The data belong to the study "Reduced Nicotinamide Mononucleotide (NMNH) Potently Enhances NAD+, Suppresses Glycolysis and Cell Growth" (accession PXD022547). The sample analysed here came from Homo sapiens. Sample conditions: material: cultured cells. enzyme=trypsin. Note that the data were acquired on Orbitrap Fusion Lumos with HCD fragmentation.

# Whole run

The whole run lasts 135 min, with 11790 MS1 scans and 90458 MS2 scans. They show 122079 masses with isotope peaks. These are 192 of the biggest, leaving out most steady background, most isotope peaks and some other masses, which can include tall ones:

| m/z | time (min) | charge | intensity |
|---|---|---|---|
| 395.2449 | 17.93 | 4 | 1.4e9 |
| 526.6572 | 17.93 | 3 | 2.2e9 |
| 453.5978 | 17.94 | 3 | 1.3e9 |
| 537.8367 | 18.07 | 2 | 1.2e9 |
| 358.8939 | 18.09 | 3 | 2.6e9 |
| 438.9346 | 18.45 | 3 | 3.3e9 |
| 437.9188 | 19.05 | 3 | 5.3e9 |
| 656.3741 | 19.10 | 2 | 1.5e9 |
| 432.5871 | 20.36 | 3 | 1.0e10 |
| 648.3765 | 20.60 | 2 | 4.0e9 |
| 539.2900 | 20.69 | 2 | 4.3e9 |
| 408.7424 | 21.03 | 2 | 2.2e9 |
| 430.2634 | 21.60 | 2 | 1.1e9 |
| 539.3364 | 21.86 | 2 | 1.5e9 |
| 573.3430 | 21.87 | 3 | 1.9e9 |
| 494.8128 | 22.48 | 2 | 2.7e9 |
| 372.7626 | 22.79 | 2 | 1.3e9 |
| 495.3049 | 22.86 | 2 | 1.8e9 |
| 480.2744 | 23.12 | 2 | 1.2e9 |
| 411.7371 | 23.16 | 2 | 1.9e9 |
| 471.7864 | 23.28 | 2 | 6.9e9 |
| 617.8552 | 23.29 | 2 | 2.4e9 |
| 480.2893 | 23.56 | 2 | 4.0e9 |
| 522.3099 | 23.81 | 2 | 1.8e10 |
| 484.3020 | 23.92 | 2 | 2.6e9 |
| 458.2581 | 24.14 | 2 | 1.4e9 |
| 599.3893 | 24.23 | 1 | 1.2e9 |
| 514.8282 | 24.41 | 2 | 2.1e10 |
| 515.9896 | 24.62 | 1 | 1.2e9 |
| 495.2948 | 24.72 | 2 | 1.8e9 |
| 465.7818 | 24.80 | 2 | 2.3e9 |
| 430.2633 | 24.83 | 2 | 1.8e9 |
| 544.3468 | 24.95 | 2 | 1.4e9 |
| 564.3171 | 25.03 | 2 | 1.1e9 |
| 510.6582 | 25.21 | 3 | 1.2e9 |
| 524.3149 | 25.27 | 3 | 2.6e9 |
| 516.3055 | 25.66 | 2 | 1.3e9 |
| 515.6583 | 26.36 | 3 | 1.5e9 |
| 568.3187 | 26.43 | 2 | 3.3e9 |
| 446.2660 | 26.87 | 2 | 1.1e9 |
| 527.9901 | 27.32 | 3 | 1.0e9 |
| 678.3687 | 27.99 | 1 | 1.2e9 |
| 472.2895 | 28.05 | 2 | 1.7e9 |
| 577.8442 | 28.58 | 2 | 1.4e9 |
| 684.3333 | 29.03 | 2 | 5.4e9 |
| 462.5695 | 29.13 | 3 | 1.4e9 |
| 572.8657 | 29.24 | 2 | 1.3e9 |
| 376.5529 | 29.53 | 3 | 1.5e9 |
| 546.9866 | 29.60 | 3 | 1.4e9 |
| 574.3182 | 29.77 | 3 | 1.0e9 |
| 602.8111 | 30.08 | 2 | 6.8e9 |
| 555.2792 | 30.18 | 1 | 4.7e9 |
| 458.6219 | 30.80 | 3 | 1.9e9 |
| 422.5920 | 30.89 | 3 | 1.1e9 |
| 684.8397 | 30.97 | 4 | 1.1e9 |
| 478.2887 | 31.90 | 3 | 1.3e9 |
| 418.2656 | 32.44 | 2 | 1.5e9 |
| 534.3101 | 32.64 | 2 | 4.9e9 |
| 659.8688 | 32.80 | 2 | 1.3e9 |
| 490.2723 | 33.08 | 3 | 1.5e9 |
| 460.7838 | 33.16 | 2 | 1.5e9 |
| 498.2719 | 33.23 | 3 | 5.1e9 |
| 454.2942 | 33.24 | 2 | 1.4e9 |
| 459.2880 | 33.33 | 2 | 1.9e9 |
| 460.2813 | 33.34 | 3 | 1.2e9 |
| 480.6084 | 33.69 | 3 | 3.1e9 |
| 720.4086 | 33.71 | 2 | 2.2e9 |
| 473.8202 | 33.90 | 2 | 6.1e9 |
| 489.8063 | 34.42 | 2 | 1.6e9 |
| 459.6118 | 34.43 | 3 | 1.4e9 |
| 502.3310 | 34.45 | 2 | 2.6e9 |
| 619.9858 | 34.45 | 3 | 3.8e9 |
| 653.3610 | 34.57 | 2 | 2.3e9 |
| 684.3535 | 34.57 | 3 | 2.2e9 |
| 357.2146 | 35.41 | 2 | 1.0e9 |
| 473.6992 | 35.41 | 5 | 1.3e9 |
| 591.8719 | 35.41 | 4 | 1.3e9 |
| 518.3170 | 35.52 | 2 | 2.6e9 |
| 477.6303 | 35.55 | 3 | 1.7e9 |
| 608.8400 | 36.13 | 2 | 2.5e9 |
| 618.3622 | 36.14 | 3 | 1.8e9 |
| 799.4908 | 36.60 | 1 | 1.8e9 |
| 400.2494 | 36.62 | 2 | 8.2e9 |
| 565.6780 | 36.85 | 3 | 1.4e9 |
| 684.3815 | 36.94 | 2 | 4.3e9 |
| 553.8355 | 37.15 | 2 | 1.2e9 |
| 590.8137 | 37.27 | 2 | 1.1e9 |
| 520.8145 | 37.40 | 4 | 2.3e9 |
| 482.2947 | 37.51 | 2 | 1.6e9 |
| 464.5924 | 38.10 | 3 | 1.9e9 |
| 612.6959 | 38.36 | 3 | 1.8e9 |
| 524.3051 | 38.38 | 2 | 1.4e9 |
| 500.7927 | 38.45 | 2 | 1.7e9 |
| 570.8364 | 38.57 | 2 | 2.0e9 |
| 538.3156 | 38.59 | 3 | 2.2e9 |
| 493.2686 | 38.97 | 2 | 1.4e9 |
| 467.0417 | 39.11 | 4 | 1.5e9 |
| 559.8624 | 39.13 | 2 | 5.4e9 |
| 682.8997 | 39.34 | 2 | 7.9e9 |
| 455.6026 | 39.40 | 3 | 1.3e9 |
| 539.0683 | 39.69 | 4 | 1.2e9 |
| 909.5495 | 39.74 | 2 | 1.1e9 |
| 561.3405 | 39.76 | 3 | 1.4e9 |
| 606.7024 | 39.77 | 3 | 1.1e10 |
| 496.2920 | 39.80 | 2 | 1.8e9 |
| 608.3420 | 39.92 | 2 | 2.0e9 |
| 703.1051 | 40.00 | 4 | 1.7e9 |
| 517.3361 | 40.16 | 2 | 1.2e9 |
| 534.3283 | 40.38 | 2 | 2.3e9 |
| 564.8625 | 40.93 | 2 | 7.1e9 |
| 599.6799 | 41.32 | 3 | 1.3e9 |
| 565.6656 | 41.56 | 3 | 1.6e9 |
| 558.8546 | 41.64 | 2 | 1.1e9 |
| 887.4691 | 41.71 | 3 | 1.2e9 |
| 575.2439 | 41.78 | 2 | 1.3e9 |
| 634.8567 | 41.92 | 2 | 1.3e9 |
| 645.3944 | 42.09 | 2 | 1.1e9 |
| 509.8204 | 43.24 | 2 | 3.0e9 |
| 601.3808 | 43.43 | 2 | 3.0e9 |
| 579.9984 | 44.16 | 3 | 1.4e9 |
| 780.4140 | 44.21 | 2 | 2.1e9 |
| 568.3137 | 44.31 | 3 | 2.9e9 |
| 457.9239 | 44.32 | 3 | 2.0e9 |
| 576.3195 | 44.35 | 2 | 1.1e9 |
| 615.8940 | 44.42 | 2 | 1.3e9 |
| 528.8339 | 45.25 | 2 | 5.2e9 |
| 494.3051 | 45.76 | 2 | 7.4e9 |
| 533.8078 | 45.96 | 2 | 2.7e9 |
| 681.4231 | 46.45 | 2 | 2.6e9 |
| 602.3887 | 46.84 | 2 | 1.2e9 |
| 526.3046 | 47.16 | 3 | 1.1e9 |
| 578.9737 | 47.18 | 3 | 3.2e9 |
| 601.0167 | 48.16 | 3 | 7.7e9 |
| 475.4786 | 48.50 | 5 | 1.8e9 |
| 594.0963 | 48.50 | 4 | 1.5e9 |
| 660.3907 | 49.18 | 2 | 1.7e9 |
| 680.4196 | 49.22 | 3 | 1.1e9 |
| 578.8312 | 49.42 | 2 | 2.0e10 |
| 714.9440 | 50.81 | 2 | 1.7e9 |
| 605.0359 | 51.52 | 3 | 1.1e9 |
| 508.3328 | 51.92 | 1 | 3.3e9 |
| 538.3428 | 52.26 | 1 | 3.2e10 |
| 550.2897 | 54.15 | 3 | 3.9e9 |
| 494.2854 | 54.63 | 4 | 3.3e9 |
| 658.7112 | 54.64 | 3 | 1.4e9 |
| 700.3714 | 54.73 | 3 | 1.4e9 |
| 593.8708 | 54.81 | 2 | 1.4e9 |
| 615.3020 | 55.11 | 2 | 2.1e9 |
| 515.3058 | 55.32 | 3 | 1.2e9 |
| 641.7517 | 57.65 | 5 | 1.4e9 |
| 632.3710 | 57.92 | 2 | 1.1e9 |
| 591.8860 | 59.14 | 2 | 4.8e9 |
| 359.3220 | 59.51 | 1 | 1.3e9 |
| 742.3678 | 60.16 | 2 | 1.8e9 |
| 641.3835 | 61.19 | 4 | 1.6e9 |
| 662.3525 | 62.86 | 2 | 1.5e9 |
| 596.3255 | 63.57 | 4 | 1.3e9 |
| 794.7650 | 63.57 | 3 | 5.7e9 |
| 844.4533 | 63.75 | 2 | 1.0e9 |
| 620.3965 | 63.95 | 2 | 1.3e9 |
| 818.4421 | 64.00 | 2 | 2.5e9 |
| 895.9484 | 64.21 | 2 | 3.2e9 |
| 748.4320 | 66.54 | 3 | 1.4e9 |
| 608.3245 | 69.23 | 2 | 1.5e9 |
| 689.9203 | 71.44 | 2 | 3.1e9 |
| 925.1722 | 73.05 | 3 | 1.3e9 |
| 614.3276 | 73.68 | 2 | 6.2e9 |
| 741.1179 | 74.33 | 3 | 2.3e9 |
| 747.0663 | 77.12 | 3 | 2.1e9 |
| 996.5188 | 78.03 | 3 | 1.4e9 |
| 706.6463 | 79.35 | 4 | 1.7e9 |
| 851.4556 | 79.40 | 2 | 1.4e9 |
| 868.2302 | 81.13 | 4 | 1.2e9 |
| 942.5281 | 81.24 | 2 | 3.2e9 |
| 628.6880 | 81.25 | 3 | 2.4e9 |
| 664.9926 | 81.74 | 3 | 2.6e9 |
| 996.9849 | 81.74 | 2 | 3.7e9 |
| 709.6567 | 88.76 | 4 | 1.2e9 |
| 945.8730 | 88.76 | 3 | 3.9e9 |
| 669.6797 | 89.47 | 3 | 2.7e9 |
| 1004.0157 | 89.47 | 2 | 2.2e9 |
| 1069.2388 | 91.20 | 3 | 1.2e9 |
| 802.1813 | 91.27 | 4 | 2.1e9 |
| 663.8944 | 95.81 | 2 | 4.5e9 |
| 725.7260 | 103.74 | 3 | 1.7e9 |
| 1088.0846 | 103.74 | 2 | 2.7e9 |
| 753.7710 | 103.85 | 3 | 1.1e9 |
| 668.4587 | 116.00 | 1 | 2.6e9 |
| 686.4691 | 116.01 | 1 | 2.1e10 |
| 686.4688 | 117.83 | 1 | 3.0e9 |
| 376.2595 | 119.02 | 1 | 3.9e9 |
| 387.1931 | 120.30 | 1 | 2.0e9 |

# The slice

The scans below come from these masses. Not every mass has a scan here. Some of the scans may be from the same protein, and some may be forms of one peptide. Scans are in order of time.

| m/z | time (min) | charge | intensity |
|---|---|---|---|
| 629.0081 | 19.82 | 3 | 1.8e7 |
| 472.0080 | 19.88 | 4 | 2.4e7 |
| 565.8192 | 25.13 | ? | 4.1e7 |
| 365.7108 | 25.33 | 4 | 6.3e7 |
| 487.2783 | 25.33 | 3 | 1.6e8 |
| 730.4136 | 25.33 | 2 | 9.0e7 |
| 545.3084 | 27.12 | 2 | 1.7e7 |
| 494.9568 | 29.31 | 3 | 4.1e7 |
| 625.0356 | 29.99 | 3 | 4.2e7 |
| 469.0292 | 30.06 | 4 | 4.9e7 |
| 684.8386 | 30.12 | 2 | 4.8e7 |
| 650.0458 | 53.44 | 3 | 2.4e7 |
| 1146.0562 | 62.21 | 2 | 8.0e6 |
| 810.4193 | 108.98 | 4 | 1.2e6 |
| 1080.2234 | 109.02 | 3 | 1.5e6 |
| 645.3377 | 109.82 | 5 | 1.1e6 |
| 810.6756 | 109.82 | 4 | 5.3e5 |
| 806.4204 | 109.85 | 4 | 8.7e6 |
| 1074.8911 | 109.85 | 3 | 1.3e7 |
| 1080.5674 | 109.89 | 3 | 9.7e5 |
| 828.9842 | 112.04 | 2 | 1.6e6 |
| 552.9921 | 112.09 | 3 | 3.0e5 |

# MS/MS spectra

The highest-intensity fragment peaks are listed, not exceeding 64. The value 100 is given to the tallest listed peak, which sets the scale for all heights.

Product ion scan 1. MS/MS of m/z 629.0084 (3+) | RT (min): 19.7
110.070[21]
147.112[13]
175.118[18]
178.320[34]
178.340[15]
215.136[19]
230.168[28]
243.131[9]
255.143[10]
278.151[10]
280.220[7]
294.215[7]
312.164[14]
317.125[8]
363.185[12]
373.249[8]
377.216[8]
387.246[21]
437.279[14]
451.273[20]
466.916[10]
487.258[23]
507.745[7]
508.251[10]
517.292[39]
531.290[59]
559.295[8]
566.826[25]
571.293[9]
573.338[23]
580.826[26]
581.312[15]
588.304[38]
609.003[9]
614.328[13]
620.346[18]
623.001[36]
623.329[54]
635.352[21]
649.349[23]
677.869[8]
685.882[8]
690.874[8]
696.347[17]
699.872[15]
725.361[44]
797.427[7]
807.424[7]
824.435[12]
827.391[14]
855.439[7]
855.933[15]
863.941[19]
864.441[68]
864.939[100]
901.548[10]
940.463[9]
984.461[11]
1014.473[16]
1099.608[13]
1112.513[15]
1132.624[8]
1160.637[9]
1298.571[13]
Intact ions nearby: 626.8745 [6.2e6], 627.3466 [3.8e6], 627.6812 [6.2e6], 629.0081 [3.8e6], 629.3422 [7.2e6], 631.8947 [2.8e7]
Call: [TMT6plex]-K[TMT6plex]GEQC[Carbamidomethyl]VHTASGPR
Estimated confidence: almost certain
Peaks accounted for:
immonium H	110.070
y1	175.118
intact tag	230.168
y2-NH3	255.143
b1^2	294.215
y3-NH3	312.164
y7^2	363.185
b3^2	387.246
b4^2	451.273
y5	487.258
b5^2	531.290
b6^2	580.826
y6	588.304
parent-H2O^3	623.001
parent-NH3^3	623.329
b7^2	649.349
b8-H2O^2	690.874
b8^2	699.872
y7	725.361
b11^2	807.424
y8	824.435
b12^2	855.933
b4	901.548
y9	984.461
y10	1112.513
b6	1160.637
y12	1298.571

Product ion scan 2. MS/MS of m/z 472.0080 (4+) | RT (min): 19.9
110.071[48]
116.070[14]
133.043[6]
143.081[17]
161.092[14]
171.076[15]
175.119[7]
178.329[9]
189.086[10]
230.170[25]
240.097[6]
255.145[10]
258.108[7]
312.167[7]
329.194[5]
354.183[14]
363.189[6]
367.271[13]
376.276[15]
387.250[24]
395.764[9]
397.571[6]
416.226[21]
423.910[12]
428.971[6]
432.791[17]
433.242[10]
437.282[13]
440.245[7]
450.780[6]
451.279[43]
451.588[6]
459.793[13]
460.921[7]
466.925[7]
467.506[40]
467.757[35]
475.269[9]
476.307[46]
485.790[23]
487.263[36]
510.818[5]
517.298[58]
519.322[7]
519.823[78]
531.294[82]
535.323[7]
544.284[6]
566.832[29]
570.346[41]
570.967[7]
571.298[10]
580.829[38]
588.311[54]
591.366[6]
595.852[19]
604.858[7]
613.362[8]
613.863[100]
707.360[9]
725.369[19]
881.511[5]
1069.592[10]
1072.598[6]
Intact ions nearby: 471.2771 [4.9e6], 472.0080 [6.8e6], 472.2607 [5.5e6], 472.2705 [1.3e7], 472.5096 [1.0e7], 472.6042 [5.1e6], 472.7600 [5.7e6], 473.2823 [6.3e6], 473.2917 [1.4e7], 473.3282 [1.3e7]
Same neutral mass as scan 1, in a different charge state and at about the same time. Recurring here: that scan's b4^2, b5^2, b6^2, y1, y5, y6, y7 and y7^2.
Call: [TMT6plex]-K[TMT6plex]GEQC[Carbamidomethyl]VHTASGPR
Estimated confidence: almost certain
Peaks accounted for:
immonium H	110.071
immonium C(cam)	133.043
y1	175.119
intact tag	230.170
internal EQ-H2O	240.097
y2-NH3	255.145
internal EQ	258.108
y3-NH3	312.167
y3	329.194
y7-H2O^2	354.183
y7^2	363.189
b3^2	387.250
y4	416.226
b7^3	433.242
b4^2	451.279
b8^3	466.925
parent-H2O^4	467.506
parent-NH3^4	467.757
y5	487.263
b5^2	531.294
b12^3	570.967
b12^3 isotope	571.298
b6^2	580.829
y6	588.311
y7-H2O	707.360
y7	725.369

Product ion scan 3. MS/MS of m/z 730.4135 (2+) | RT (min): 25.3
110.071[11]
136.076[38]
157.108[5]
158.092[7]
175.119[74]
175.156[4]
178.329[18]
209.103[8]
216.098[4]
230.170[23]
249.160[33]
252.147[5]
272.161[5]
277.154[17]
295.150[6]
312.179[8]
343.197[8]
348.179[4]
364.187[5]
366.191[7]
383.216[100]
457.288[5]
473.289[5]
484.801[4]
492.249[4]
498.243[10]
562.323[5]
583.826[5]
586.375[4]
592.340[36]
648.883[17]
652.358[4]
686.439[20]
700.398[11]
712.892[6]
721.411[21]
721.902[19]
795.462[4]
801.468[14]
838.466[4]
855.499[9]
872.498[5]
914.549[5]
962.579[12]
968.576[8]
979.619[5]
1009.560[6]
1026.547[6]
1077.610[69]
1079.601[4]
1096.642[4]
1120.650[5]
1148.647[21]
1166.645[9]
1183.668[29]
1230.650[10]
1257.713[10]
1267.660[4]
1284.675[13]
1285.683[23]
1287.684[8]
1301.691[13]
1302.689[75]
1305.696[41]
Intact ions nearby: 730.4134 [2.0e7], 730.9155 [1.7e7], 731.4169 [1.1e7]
Call: YLSQLK[TMT6plex]DAHR
Estimated confidence: almost certain
Peaks accounted for:
immonium H	110.071
immonium Y	136.076
y1-H2O	157.108
y1-NH3	158.092
y1	175.119
internal AH	209.103
internal SQ	216.098
intact tag	230.170
a2	249.160
b2	277.154
y2-NH3	295.150
y2	312.179
b3	364.187
y3-NH3	366.191
y3	383.216
b6-NH3^2	473.289
y6^2	484.801
b4	492.249
y4	498.243
y8-NH3^2	583.826
internal LK[TMT6plex]D	586.375
y8^2	592.340
y9^2	648.883
internal SQLK[TMT6plex]	686.439
parent-H2O^2	721.411
parent-NH3^2	721.902
y5-NH3	838.466
y5	855.499
b6	962.579
y6	968.576
b7	1077.610
y7-NH3	1079.601
y7	1096.642
a8	1120.650
b8	1148.647
y8-NH3	1166.645
y8	1183.668

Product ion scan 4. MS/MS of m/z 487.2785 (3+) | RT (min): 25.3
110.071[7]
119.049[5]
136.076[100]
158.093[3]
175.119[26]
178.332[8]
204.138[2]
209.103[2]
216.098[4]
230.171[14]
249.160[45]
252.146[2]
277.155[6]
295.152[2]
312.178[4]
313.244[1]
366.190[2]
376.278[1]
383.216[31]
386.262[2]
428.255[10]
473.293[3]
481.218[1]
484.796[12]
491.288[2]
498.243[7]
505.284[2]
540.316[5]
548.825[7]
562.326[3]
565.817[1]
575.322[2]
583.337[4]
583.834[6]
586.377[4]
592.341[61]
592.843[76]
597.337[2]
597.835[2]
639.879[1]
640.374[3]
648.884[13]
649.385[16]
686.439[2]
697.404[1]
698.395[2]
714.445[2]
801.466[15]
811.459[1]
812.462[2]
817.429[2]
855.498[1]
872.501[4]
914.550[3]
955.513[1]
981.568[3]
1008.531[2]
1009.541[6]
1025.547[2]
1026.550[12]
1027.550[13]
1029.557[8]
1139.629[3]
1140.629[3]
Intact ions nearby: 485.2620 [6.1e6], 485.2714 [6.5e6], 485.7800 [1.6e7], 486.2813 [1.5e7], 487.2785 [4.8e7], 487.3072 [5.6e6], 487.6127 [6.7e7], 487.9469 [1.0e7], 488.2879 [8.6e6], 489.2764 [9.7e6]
Same neutral mass as scan 3, in a different charge state and at about the same time. Shared peaks include scan 3's y1, y2, y3, y4, y5, y6^2, y8^2 and y9^2.
Call: YLSQLK[TMT6plex]DAHR
Estimated confidence: almost certain
Peaks accounted for:
immonium H	110.071
immonium Y	136.076
y1-NH3	158.093
y1	175.119
internal AH	209.103
internal SQ	216.098
intact tag	230.171
a2	249.160
b2	277.155
y2-NH3	295.152
y2	312.178
y3-NH3	366.190
y3	383.216
y5^2	428.255
internal K[TMT6plex]D	473.293
y4-NH3	481.218
y6^2	484.796
y4	498.243
y7-NH3^2	540.316
y7^2	548.825
y8-H2O^2	583.337
y8-NH3^2	583.834
internal LK[TMT6plex]D	586.377
y8^2	592.341
y8^2 isotope	592.843
y9-H2O^2	639.879
y9-NH3^2	640.374
y9^2	648.884
y9^2 isotope	649.385
internal SQLK[TMT6plex]	686.439
y5	855.498

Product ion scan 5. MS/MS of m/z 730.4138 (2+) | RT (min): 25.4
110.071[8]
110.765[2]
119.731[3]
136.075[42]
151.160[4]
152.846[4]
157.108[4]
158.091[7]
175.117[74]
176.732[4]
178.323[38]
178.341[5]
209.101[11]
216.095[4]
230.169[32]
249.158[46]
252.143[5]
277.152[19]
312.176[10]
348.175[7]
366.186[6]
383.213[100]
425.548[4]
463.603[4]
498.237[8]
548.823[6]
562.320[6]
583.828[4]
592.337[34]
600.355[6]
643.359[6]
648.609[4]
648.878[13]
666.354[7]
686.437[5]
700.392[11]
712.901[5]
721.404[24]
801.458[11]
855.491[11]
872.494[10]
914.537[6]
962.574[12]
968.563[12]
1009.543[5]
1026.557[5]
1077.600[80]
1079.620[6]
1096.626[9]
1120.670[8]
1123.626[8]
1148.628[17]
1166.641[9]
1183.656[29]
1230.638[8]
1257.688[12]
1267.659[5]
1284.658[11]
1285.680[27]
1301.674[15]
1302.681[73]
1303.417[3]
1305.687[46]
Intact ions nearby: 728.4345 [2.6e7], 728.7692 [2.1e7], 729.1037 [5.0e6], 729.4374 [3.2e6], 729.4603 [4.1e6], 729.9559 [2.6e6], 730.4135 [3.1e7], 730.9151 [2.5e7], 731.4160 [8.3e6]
The same precursor as scan 3 and at about the same time. Shared peaks include that scan's y3, y4, y5, y6, y7, y8, y8^2 and y9^2.
Call: YLSQLK[TMT6plex]DAHR
Estimated confidence: almost certain
Peaks accounted for:
immonium H	110.071
immonium Y	136.075
y1-H2O	157.108
y1-NH3	158.091
y1	175.117
internal AH	209.101
internal SQ	216.095
intact tag	230.169
a2	249.158
b2	277.152
y2	312.176
y3-NH3	366.186
y3	383.213
y4	498.237
y7^2	548.823
y8-NH3^2	583.828
y8^2	592.337
b9^2	643.359
y9^2	648.878
internal SQLK[TMT6plex]	686.437
parent-H2O^2	721.404
y5	855.491
b6	962.574
y6	968.563
b7	1077.600
y7-NH3	1079.620
y7	1096.626
b8	1148.628
y8-NH3	1166.641
y8	1183.656
b9	1285.680

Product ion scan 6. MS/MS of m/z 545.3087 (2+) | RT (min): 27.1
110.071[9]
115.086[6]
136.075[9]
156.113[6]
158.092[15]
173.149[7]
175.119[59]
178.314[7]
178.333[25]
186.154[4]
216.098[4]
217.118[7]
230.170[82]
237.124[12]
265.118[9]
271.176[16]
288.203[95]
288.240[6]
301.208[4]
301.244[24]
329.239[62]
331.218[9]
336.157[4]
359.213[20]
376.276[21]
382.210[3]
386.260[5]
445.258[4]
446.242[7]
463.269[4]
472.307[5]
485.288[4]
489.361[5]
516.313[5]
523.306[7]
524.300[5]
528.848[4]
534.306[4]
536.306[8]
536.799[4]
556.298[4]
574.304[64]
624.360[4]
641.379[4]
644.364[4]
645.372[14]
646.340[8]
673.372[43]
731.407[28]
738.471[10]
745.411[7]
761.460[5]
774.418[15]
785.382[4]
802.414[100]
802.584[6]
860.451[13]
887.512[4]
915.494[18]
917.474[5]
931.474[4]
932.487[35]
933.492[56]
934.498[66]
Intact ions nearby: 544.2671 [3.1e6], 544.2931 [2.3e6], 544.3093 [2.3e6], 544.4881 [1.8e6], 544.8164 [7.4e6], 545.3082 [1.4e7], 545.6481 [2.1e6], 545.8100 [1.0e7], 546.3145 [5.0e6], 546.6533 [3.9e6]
Call: [TMT6plex]-ESQVELR
Estimated confidence: highly likely
Peaks accounted for:
y1-NH3	158.092
y1	175.119
internal SQ	216.098
intact tag	230.170
y2-NH3	271.176
y2	288.203
a1	331.218
b1	359.213
b2	446.242
y4	516.313
parent-H2O^2	536.306
parent-NH3^2	536.799
b3-H2O	556.298
b3	574.304
y5	644.364
b4	673.372
y6	731.407
a5	774.418
b5-NH3	785.382
b5	802.414
b6	915.494

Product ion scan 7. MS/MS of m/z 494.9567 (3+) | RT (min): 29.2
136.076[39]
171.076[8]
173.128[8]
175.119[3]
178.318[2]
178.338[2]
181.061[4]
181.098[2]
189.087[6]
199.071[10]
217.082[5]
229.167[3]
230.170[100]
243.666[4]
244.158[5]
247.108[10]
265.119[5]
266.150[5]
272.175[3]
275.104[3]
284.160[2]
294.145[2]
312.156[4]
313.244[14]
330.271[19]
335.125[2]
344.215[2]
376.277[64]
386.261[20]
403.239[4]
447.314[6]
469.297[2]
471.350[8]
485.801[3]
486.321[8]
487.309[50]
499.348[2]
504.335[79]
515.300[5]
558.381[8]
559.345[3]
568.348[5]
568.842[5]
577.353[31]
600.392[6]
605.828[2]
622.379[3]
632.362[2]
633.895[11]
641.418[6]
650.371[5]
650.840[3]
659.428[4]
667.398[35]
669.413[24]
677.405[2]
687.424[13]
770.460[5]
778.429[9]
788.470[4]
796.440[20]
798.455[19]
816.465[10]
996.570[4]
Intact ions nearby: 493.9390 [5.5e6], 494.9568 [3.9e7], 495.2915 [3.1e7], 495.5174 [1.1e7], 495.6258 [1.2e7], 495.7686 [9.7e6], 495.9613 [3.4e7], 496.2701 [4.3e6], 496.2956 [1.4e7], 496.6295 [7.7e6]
Call: [TMT6plex]-VASISFDASK[TMT6plex]
Estimated confidence: highly likely
Peaks accounted for:
intact tag	230.170
y1	376.277
b3-H2O	469.297
b3	487.309
b4	600.392
a5	659.428
b5-H2O	669.413
b5	687.424
y5-H2O	778.429
y5	796.440

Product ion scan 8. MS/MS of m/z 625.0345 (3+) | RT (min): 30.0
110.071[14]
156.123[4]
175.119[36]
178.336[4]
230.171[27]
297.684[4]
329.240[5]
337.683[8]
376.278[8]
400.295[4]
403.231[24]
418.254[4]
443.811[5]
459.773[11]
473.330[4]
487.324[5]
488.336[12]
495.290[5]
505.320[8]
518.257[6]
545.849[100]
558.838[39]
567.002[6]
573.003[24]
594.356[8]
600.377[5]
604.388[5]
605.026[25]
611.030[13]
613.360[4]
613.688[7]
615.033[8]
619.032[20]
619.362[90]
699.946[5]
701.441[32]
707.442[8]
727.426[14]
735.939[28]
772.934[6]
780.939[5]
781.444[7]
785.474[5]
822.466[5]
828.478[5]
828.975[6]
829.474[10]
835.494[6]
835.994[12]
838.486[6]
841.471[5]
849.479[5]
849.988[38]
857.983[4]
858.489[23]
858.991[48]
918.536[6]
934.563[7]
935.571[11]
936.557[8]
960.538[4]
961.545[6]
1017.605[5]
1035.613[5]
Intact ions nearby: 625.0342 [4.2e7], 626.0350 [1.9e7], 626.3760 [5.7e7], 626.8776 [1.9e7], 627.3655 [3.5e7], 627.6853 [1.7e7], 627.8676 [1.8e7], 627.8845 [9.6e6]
Call: [TMT6plex]-VK[TMT6plex]LSSPERDVER
Estimated confidence: almost certain
Peaks accounted for:
y1	175.119
intact tag	230.171
b1	329.240
y5^2	337.683
b3^2	400.295
y3	403.231
b4^2	443.811
b5^2	487.324
y4	518.257
b7^2	600.377
parent-H2O^3	619.032
parent-NH3^3	619.362
b9-NH3^2	727.426
b9^2	735.939
y11^2	772.934
b10^2	785.474
b11^2	849.988
Probable co-eluting peptide: [TMT6plex]-HQVIQTVHPVEK[TMT6plex] (3+), giving y1 376.278, b2 495.290, y2 505.320, b3 594.356, y3 604.388, y4 701.441, b4 707.442, b7 1035.613

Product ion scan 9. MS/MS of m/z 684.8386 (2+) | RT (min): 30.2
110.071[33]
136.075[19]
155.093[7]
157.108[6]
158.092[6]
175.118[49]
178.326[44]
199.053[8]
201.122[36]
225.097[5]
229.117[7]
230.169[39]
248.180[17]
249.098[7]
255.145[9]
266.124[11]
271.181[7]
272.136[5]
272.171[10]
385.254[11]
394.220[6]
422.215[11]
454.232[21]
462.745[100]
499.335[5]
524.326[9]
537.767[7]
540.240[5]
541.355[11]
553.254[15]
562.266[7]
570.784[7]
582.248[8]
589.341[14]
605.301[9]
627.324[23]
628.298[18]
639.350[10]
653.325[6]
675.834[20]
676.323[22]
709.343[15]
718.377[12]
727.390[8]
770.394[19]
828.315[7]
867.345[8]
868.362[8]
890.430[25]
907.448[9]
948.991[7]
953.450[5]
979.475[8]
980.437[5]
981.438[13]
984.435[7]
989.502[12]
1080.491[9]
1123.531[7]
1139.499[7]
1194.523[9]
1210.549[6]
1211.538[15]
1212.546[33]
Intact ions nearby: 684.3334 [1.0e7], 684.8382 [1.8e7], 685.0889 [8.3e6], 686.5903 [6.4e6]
Call: DITDHMDRLPR
Estimated confidence: almost certain
Peaks accounted for:
immonium H	110.071
y1-H2O	157.108
y1-NH3	158.092
y1	175.118
a2	201.122
b2	229.117
y2-NH3	255.145
internal DR	272.136
y2	272.171
y3	385.254
y6^2	394.220
y7-NH3^2	454.232
y7^2	462.745
y4-NH3	524.326
y4	541.355
y9-NH3^2	562.266
y9^2	570.784
b5	582.248
y10^2	627.324
y5-NH3	639.350
parent-H2O^2	675.834
parent-NH3^2	676.323
y6-NH3	770.394
b7	828.315
y7-NH3	907.448
y9-NH3	1123.531

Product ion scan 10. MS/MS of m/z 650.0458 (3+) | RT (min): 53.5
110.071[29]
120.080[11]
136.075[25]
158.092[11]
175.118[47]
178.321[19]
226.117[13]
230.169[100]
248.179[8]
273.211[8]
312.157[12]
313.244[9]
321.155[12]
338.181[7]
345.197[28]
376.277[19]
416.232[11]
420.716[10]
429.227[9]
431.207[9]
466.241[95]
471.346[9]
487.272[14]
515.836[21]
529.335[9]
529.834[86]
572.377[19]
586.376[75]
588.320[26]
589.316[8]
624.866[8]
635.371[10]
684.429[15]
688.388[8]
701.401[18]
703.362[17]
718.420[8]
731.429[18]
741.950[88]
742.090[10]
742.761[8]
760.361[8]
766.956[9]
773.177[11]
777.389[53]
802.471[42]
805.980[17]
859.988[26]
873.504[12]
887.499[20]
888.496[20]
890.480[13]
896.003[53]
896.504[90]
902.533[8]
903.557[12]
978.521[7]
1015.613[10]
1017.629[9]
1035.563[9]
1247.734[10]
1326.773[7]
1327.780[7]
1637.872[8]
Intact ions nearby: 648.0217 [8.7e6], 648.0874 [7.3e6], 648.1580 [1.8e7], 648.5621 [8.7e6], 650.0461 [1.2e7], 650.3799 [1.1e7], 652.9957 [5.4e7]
Call: [TMT6plex]-DAATIK[TMT6plex]LPVDQYR
Estimated confidence: almost certain
Peaks accounted for:
immonium Y	136.075
y1-NH3	158.092
y1	175.118
intact tag	230.169
internal PVD	312.157
y2-NH3	321.155
y2	338.181
b1	345.197
b2	416.232
y3	466.241
internal IK[TMT6plex]	471.346
b3	487.272
b6^2	529.834
b7^2	586.376
b4	588.320
b9^2	684.429
b5	701.401
y10^2	731.429
b10^2	741.950
y6-NH3	760.361
y11^2	766.956
y6	777.389
y12^2	802.471
b11^2	805.980
y7	890.480
y8	1247.734

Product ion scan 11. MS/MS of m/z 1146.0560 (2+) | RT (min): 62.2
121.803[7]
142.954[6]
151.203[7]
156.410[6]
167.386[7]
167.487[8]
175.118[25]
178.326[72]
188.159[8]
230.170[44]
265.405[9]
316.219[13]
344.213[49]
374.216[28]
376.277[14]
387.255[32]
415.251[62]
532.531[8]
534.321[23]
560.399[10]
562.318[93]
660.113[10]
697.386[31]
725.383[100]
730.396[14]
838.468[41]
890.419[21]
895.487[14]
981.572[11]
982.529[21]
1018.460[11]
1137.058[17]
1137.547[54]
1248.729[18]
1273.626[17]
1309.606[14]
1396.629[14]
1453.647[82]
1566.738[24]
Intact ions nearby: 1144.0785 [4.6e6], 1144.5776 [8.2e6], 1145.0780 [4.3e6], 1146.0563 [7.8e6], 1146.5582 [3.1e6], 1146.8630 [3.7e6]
Call: [TMT6plex]-NAFYIGSYQQC[Carbamidomethyl]INEAQR
Estimated confidence: almost certain
Peaks accounted for:
y1	175.118
intact tag	230.170
a1	316.219
b1	344.213
y3	374.216
a2	387.255
b2	415.251
a3	534.321
b3	562.318
a4	697.386
b4	725.383
y6	730.396
b5	838.468
y7	890.419
b6	895.487
b7	982.529
y8	1018.460
parent-H2O^2	1137.058
parent-NH3^2	1137.547
b9	1273.626
y10	1309.606
y11	1396.629
y12	1453.647
y13	1566.738

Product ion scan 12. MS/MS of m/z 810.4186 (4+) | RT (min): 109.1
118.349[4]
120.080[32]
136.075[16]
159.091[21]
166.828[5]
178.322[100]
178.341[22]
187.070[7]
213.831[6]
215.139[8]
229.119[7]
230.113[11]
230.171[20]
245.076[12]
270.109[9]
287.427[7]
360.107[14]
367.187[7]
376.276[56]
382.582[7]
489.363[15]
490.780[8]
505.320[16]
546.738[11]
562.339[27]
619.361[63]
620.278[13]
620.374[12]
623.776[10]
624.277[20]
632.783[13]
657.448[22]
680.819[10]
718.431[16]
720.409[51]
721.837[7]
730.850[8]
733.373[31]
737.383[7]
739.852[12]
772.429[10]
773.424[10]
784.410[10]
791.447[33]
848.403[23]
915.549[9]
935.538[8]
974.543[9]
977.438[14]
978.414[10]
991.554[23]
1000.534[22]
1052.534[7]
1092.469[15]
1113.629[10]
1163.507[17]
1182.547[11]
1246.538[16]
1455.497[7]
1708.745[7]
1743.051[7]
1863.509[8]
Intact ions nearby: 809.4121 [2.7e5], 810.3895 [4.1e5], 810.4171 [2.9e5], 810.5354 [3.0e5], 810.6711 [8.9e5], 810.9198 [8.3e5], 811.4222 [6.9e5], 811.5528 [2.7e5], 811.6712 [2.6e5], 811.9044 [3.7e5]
Call: [TMT6plex]-M[Oxidation]QDLDEDATLTQLATAWVSLATGGEK[TMT6plex]
Estimated confidence: highly likely
Peaks accounted for:
immonium W	159.091
internal DA	187.070
internal TL	215.139
internal DL	229.119
internal TQ	230.113
intact tag	230.171
internal DE	245.076
y1	376.276
y2	505.320
y3	562.339
y4	619.361
y5	720.409
b4	733.373
y6	791.447
b5	848.403
y8-NH3	974.543
b6	977.438
y8	991.554
b7	1092.469
b8	1163.507
b9-H2O	1246.538

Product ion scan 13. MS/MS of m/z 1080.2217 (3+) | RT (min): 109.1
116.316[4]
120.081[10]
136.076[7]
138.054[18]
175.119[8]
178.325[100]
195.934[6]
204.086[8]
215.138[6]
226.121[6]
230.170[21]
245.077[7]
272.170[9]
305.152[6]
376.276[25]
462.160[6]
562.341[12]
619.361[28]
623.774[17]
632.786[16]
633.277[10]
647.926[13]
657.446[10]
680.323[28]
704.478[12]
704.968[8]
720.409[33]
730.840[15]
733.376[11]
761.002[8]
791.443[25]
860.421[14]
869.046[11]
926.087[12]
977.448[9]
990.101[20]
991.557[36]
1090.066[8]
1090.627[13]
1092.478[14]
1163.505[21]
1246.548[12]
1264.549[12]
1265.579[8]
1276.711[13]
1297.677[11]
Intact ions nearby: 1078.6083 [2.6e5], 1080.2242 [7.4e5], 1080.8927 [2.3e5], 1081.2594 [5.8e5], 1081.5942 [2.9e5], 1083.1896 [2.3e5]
Same neutral mass as scan 12, at another charge and at about the same time. Recurring here: that scan's b7, b8, y1, y3, y4, y5, y6 and y8.
Call: [TMT6plex]-M[Oxidation]QDLDEDATLTQLATAWVSLATGGEK[TMT6plex]
Estimated confidence: almost certain
Peaks accounted for:
intact tag	230.170
y1	376.276
y3	562.341
y4	619.361
y5	720.409
b4	733.376
y6	791.443
b6	977.448
y8	991.557
y9	1090.627
b7	1092.478
b8	1163.505
b9-H2O	1246.548
b9	1264.549
y10	1276.711

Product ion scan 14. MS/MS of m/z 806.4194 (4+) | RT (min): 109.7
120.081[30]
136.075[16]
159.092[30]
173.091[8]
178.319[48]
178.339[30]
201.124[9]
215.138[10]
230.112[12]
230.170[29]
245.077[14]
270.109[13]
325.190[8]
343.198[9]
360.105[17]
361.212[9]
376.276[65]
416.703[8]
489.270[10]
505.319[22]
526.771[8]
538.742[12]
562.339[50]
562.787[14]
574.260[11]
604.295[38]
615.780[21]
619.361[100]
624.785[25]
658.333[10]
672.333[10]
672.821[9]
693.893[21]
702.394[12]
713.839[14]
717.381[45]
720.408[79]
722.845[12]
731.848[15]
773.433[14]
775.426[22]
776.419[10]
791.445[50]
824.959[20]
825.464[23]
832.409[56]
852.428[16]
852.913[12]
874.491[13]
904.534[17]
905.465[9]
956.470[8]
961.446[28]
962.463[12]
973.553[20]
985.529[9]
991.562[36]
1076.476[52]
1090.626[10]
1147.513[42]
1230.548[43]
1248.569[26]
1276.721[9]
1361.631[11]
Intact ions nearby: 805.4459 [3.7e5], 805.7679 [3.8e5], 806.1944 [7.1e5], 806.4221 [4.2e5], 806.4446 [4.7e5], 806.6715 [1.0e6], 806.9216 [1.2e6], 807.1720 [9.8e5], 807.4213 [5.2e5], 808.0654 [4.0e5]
Relative to scan 13, this peptide measures about 15.99 Da lighter. Shared peaks include that scan's y1, y3, y4, y5, y6, y8, y9 and y10. Shifted by that mass: that scan's b4 to 717.381, b6 to 961.446, b7 to 1076.476, b8 to 1147.513, b9 to 1248.569.
Call: [TMT6plex]-MQDLDEDATLTQLATAWVSLATGGEK[TMT6plex]
Estimated confidence: almost certain
Peaks accounted for:
immonium W	159.092
internal AT	173.091
internal SL	201.124
internal TL	215.138
internal TQ	230.112
intact tag	230.170
internal DE	245.077
internal LTQ	343.198
internal DED	360.105
b1	361.212
y1	376.276
b2	489.270
y2	505.319
y3	562.339
b3	604.295
y4	619.361
y5-H2O	702.394
b4	717.381
y5	720.408
y6-H2O	773.433
y6	791.445
b5	832.409
y7	904.534
b6	961.446
y8-H2O	973.553
y8	991.562
b7	1076.476
y9	1090.626
b8	1147.513
b9-H2O	1230.548
b9	1248.569
y10	1276.721
b10	1361.631

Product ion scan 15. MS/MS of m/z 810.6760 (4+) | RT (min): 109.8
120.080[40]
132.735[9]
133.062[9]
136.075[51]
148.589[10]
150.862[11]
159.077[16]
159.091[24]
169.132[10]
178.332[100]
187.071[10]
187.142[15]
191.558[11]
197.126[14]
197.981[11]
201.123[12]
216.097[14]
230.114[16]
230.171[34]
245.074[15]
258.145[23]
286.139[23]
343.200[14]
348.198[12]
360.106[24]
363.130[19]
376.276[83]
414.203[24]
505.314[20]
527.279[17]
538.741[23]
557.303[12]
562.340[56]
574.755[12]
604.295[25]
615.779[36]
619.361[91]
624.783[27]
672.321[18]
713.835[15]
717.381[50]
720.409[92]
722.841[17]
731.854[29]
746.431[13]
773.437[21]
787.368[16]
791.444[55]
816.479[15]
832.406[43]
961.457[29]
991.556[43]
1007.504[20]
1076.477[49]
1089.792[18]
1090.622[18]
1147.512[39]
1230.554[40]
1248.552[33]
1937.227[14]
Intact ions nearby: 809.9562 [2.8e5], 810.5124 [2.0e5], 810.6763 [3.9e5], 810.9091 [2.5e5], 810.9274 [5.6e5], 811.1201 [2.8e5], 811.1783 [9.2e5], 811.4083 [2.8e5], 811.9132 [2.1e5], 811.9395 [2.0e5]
Call: [TMT6plex]-MQDLDEDATLTQLATAW[Oxidation]VSLATGGEK[TMT6plex] as its M+1 isotope
Estimated confidence: highly likely
Peaks accounted for:
internal TG	159.077
immonium W	159.091
internal DA	187.071
internal SL	201.123
internal TGG	216.097
internal TQ	230.114
intact tag	230.171
internal LTQ	343.200
internal DED	360.106
y1	376.276
y2	505.314
y3	562.340
b3	604.295
y4	619.361
b4	717.381
y5	720.409
y6-H2O	773.437
y6	791.444
b5	832.406
b6	961.457
y8	991.556
b7	1076.477
y9	1090.622
b8	1147.512
b9-H2O	1230.554
b9	1248.552

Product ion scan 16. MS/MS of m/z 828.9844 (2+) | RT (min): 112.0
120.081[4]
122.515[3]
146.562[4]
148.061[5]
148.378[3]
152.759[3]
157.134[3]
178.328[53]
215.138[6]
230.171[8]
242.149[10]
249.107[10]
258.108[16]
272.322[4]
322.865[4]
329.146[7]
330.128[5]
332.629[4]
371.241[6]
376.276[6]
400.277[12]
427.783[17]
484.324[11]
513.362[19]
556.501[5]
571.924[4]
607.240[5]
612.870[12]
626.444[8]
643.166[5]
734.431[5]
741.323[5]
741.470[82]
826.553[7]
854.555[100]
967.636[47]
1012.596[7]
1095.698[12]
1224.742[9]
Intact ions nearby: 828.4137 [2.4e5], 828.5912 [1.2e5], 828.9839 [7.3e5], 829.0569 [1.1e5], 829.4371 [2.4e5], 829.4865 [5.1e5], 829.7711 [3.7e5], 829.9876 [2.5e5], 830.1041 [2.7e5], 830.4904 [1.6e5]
Call: [TMT6plex]-AVILDLLQEALTE
Estimated confidence: almost certain
Peaks accounted for:
y1	148.061
internal LT	215.138
intact tag	230.171
internal LQ	242.149
y2	249.107
internal QE	258.108
internal QEA	329.146
b2	400.277
b3	513.362
b4	626.444
b5	741.470
b6	854.555
b7	967.636
b8	1095.698
b9	1224.742

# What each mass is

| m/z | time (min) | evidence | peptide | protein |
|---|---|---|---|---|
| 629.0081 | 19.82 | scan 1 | [TMT6plex]-K[TMT6plex]GEQC[Carbamidomethyl]VHTASGPR | NOTCH2 |
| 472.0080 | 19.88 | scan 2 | [TMT6plex]-K[TMT6plex]GEQC[Carbamidomethyl]VHTASGPR | NOTCH2 |
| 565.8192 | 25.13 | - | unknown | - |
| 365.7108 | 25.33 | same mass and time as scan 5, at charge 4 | YLSQLK[TMT6plex]DAHR | COPE |
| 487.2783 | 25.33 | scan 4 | YLSQLK[TMT6plex]DAHR | COPE |
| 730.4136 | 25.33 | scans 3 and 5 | YLSQLK[TMT6plex]DAHR | COPE |
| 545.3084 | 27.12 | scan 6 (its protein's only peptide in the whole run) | [TMT6plex]-ESQVELR | SNAPIN (rests on one peptide) |
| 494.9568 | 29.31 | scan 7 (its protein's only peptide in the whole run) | [TMT6plex]-VASISFDASK[TMT6plex] | TMEM131 (rests on one peptide) |
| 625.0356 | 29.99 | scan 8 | [TMT6plex]-VK[TMT6plex]LSSPERDVER | COPE |
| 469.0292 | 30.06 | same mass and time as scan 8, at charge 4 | [TMT6plex]-VK[TMT6plex]LSSPERDVER | COPE |
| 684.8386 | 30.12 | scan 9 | DITDHMDRLPR | NOTCH2 (or a close relative) |
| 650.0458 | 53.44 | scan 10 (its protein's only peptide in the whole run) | [TMT6plex]-DAATIK[TMT6plex]LPVDQYR | TRIQK (rests on one peptide) |
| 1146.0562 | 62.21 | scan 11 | [TMT6plex]-NAFYIGSYQQC[Carbamidomethyl]INEAQR | COPE |
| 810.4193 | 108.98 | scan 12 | [TMT6plex]-M[Oxidation]QDLDEDATLTQLATAWVSLATGGEK[TMT6plex] | COPE |
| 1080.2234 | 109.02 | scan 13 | [TMT6plex]-M[Oxidation]QDLDEDATLTQLATAWVSLATGGEK[TMT6plex] | COPE |
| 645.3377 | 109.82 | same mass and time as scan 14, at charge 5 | [TMT6plex]-MQDLDEDATLTQLATAWVSLATGGEK[TMT6plex] | COPE |
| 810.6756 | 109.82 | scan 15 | [TMT6plex]-MQDLDEDATLTQLATAW[Oxidation]VSLATGGEK[TMT6plex] as its M+1 isotope | COPE |
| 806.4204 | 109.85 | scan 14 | [TMT6plex]-MQDLDEDATLTQLATAWVSLATGGEK[TMT6plex] | COPE |
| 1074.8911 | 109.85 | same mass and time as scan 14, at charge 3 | [TMT6plex]-MQDLDEDATLTQLATAWVSLATGGEK[TMT6plex] | COPE |
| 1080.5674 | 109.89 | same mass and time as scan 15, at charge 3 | [TMT6plex]-MQDLDEDATLTQLATAW[Oxidation]VSLATGGEK[TMT6plex] as its M+1 isotope | COPE |
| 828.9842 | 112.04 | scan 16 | [TMT6plex]-AVILDLLQEALTE | OSGEP |
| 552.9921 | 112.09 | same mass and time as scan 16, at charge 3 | [TMT6plex]-AVILDLLQEALTE | OSGEP |

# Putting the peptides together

- Scans 1, 2 and 9: 2 peptides of Neurogenic locus notch homolog protein 2 (NOTCH2, Q04721). These scans cover residues 1353-1365 and 2037-2047 of its 2471 residues. 1 of the peptides could also come from a close relative.
- Scans 3, 4, 5, 8, 11, 12, 13, 14 and 15: 4 peptides of Coatomer subunit epsilon (COPE, O14579). These scans cover residues 24-52, 172-197 and 273-282 of its 308 residues.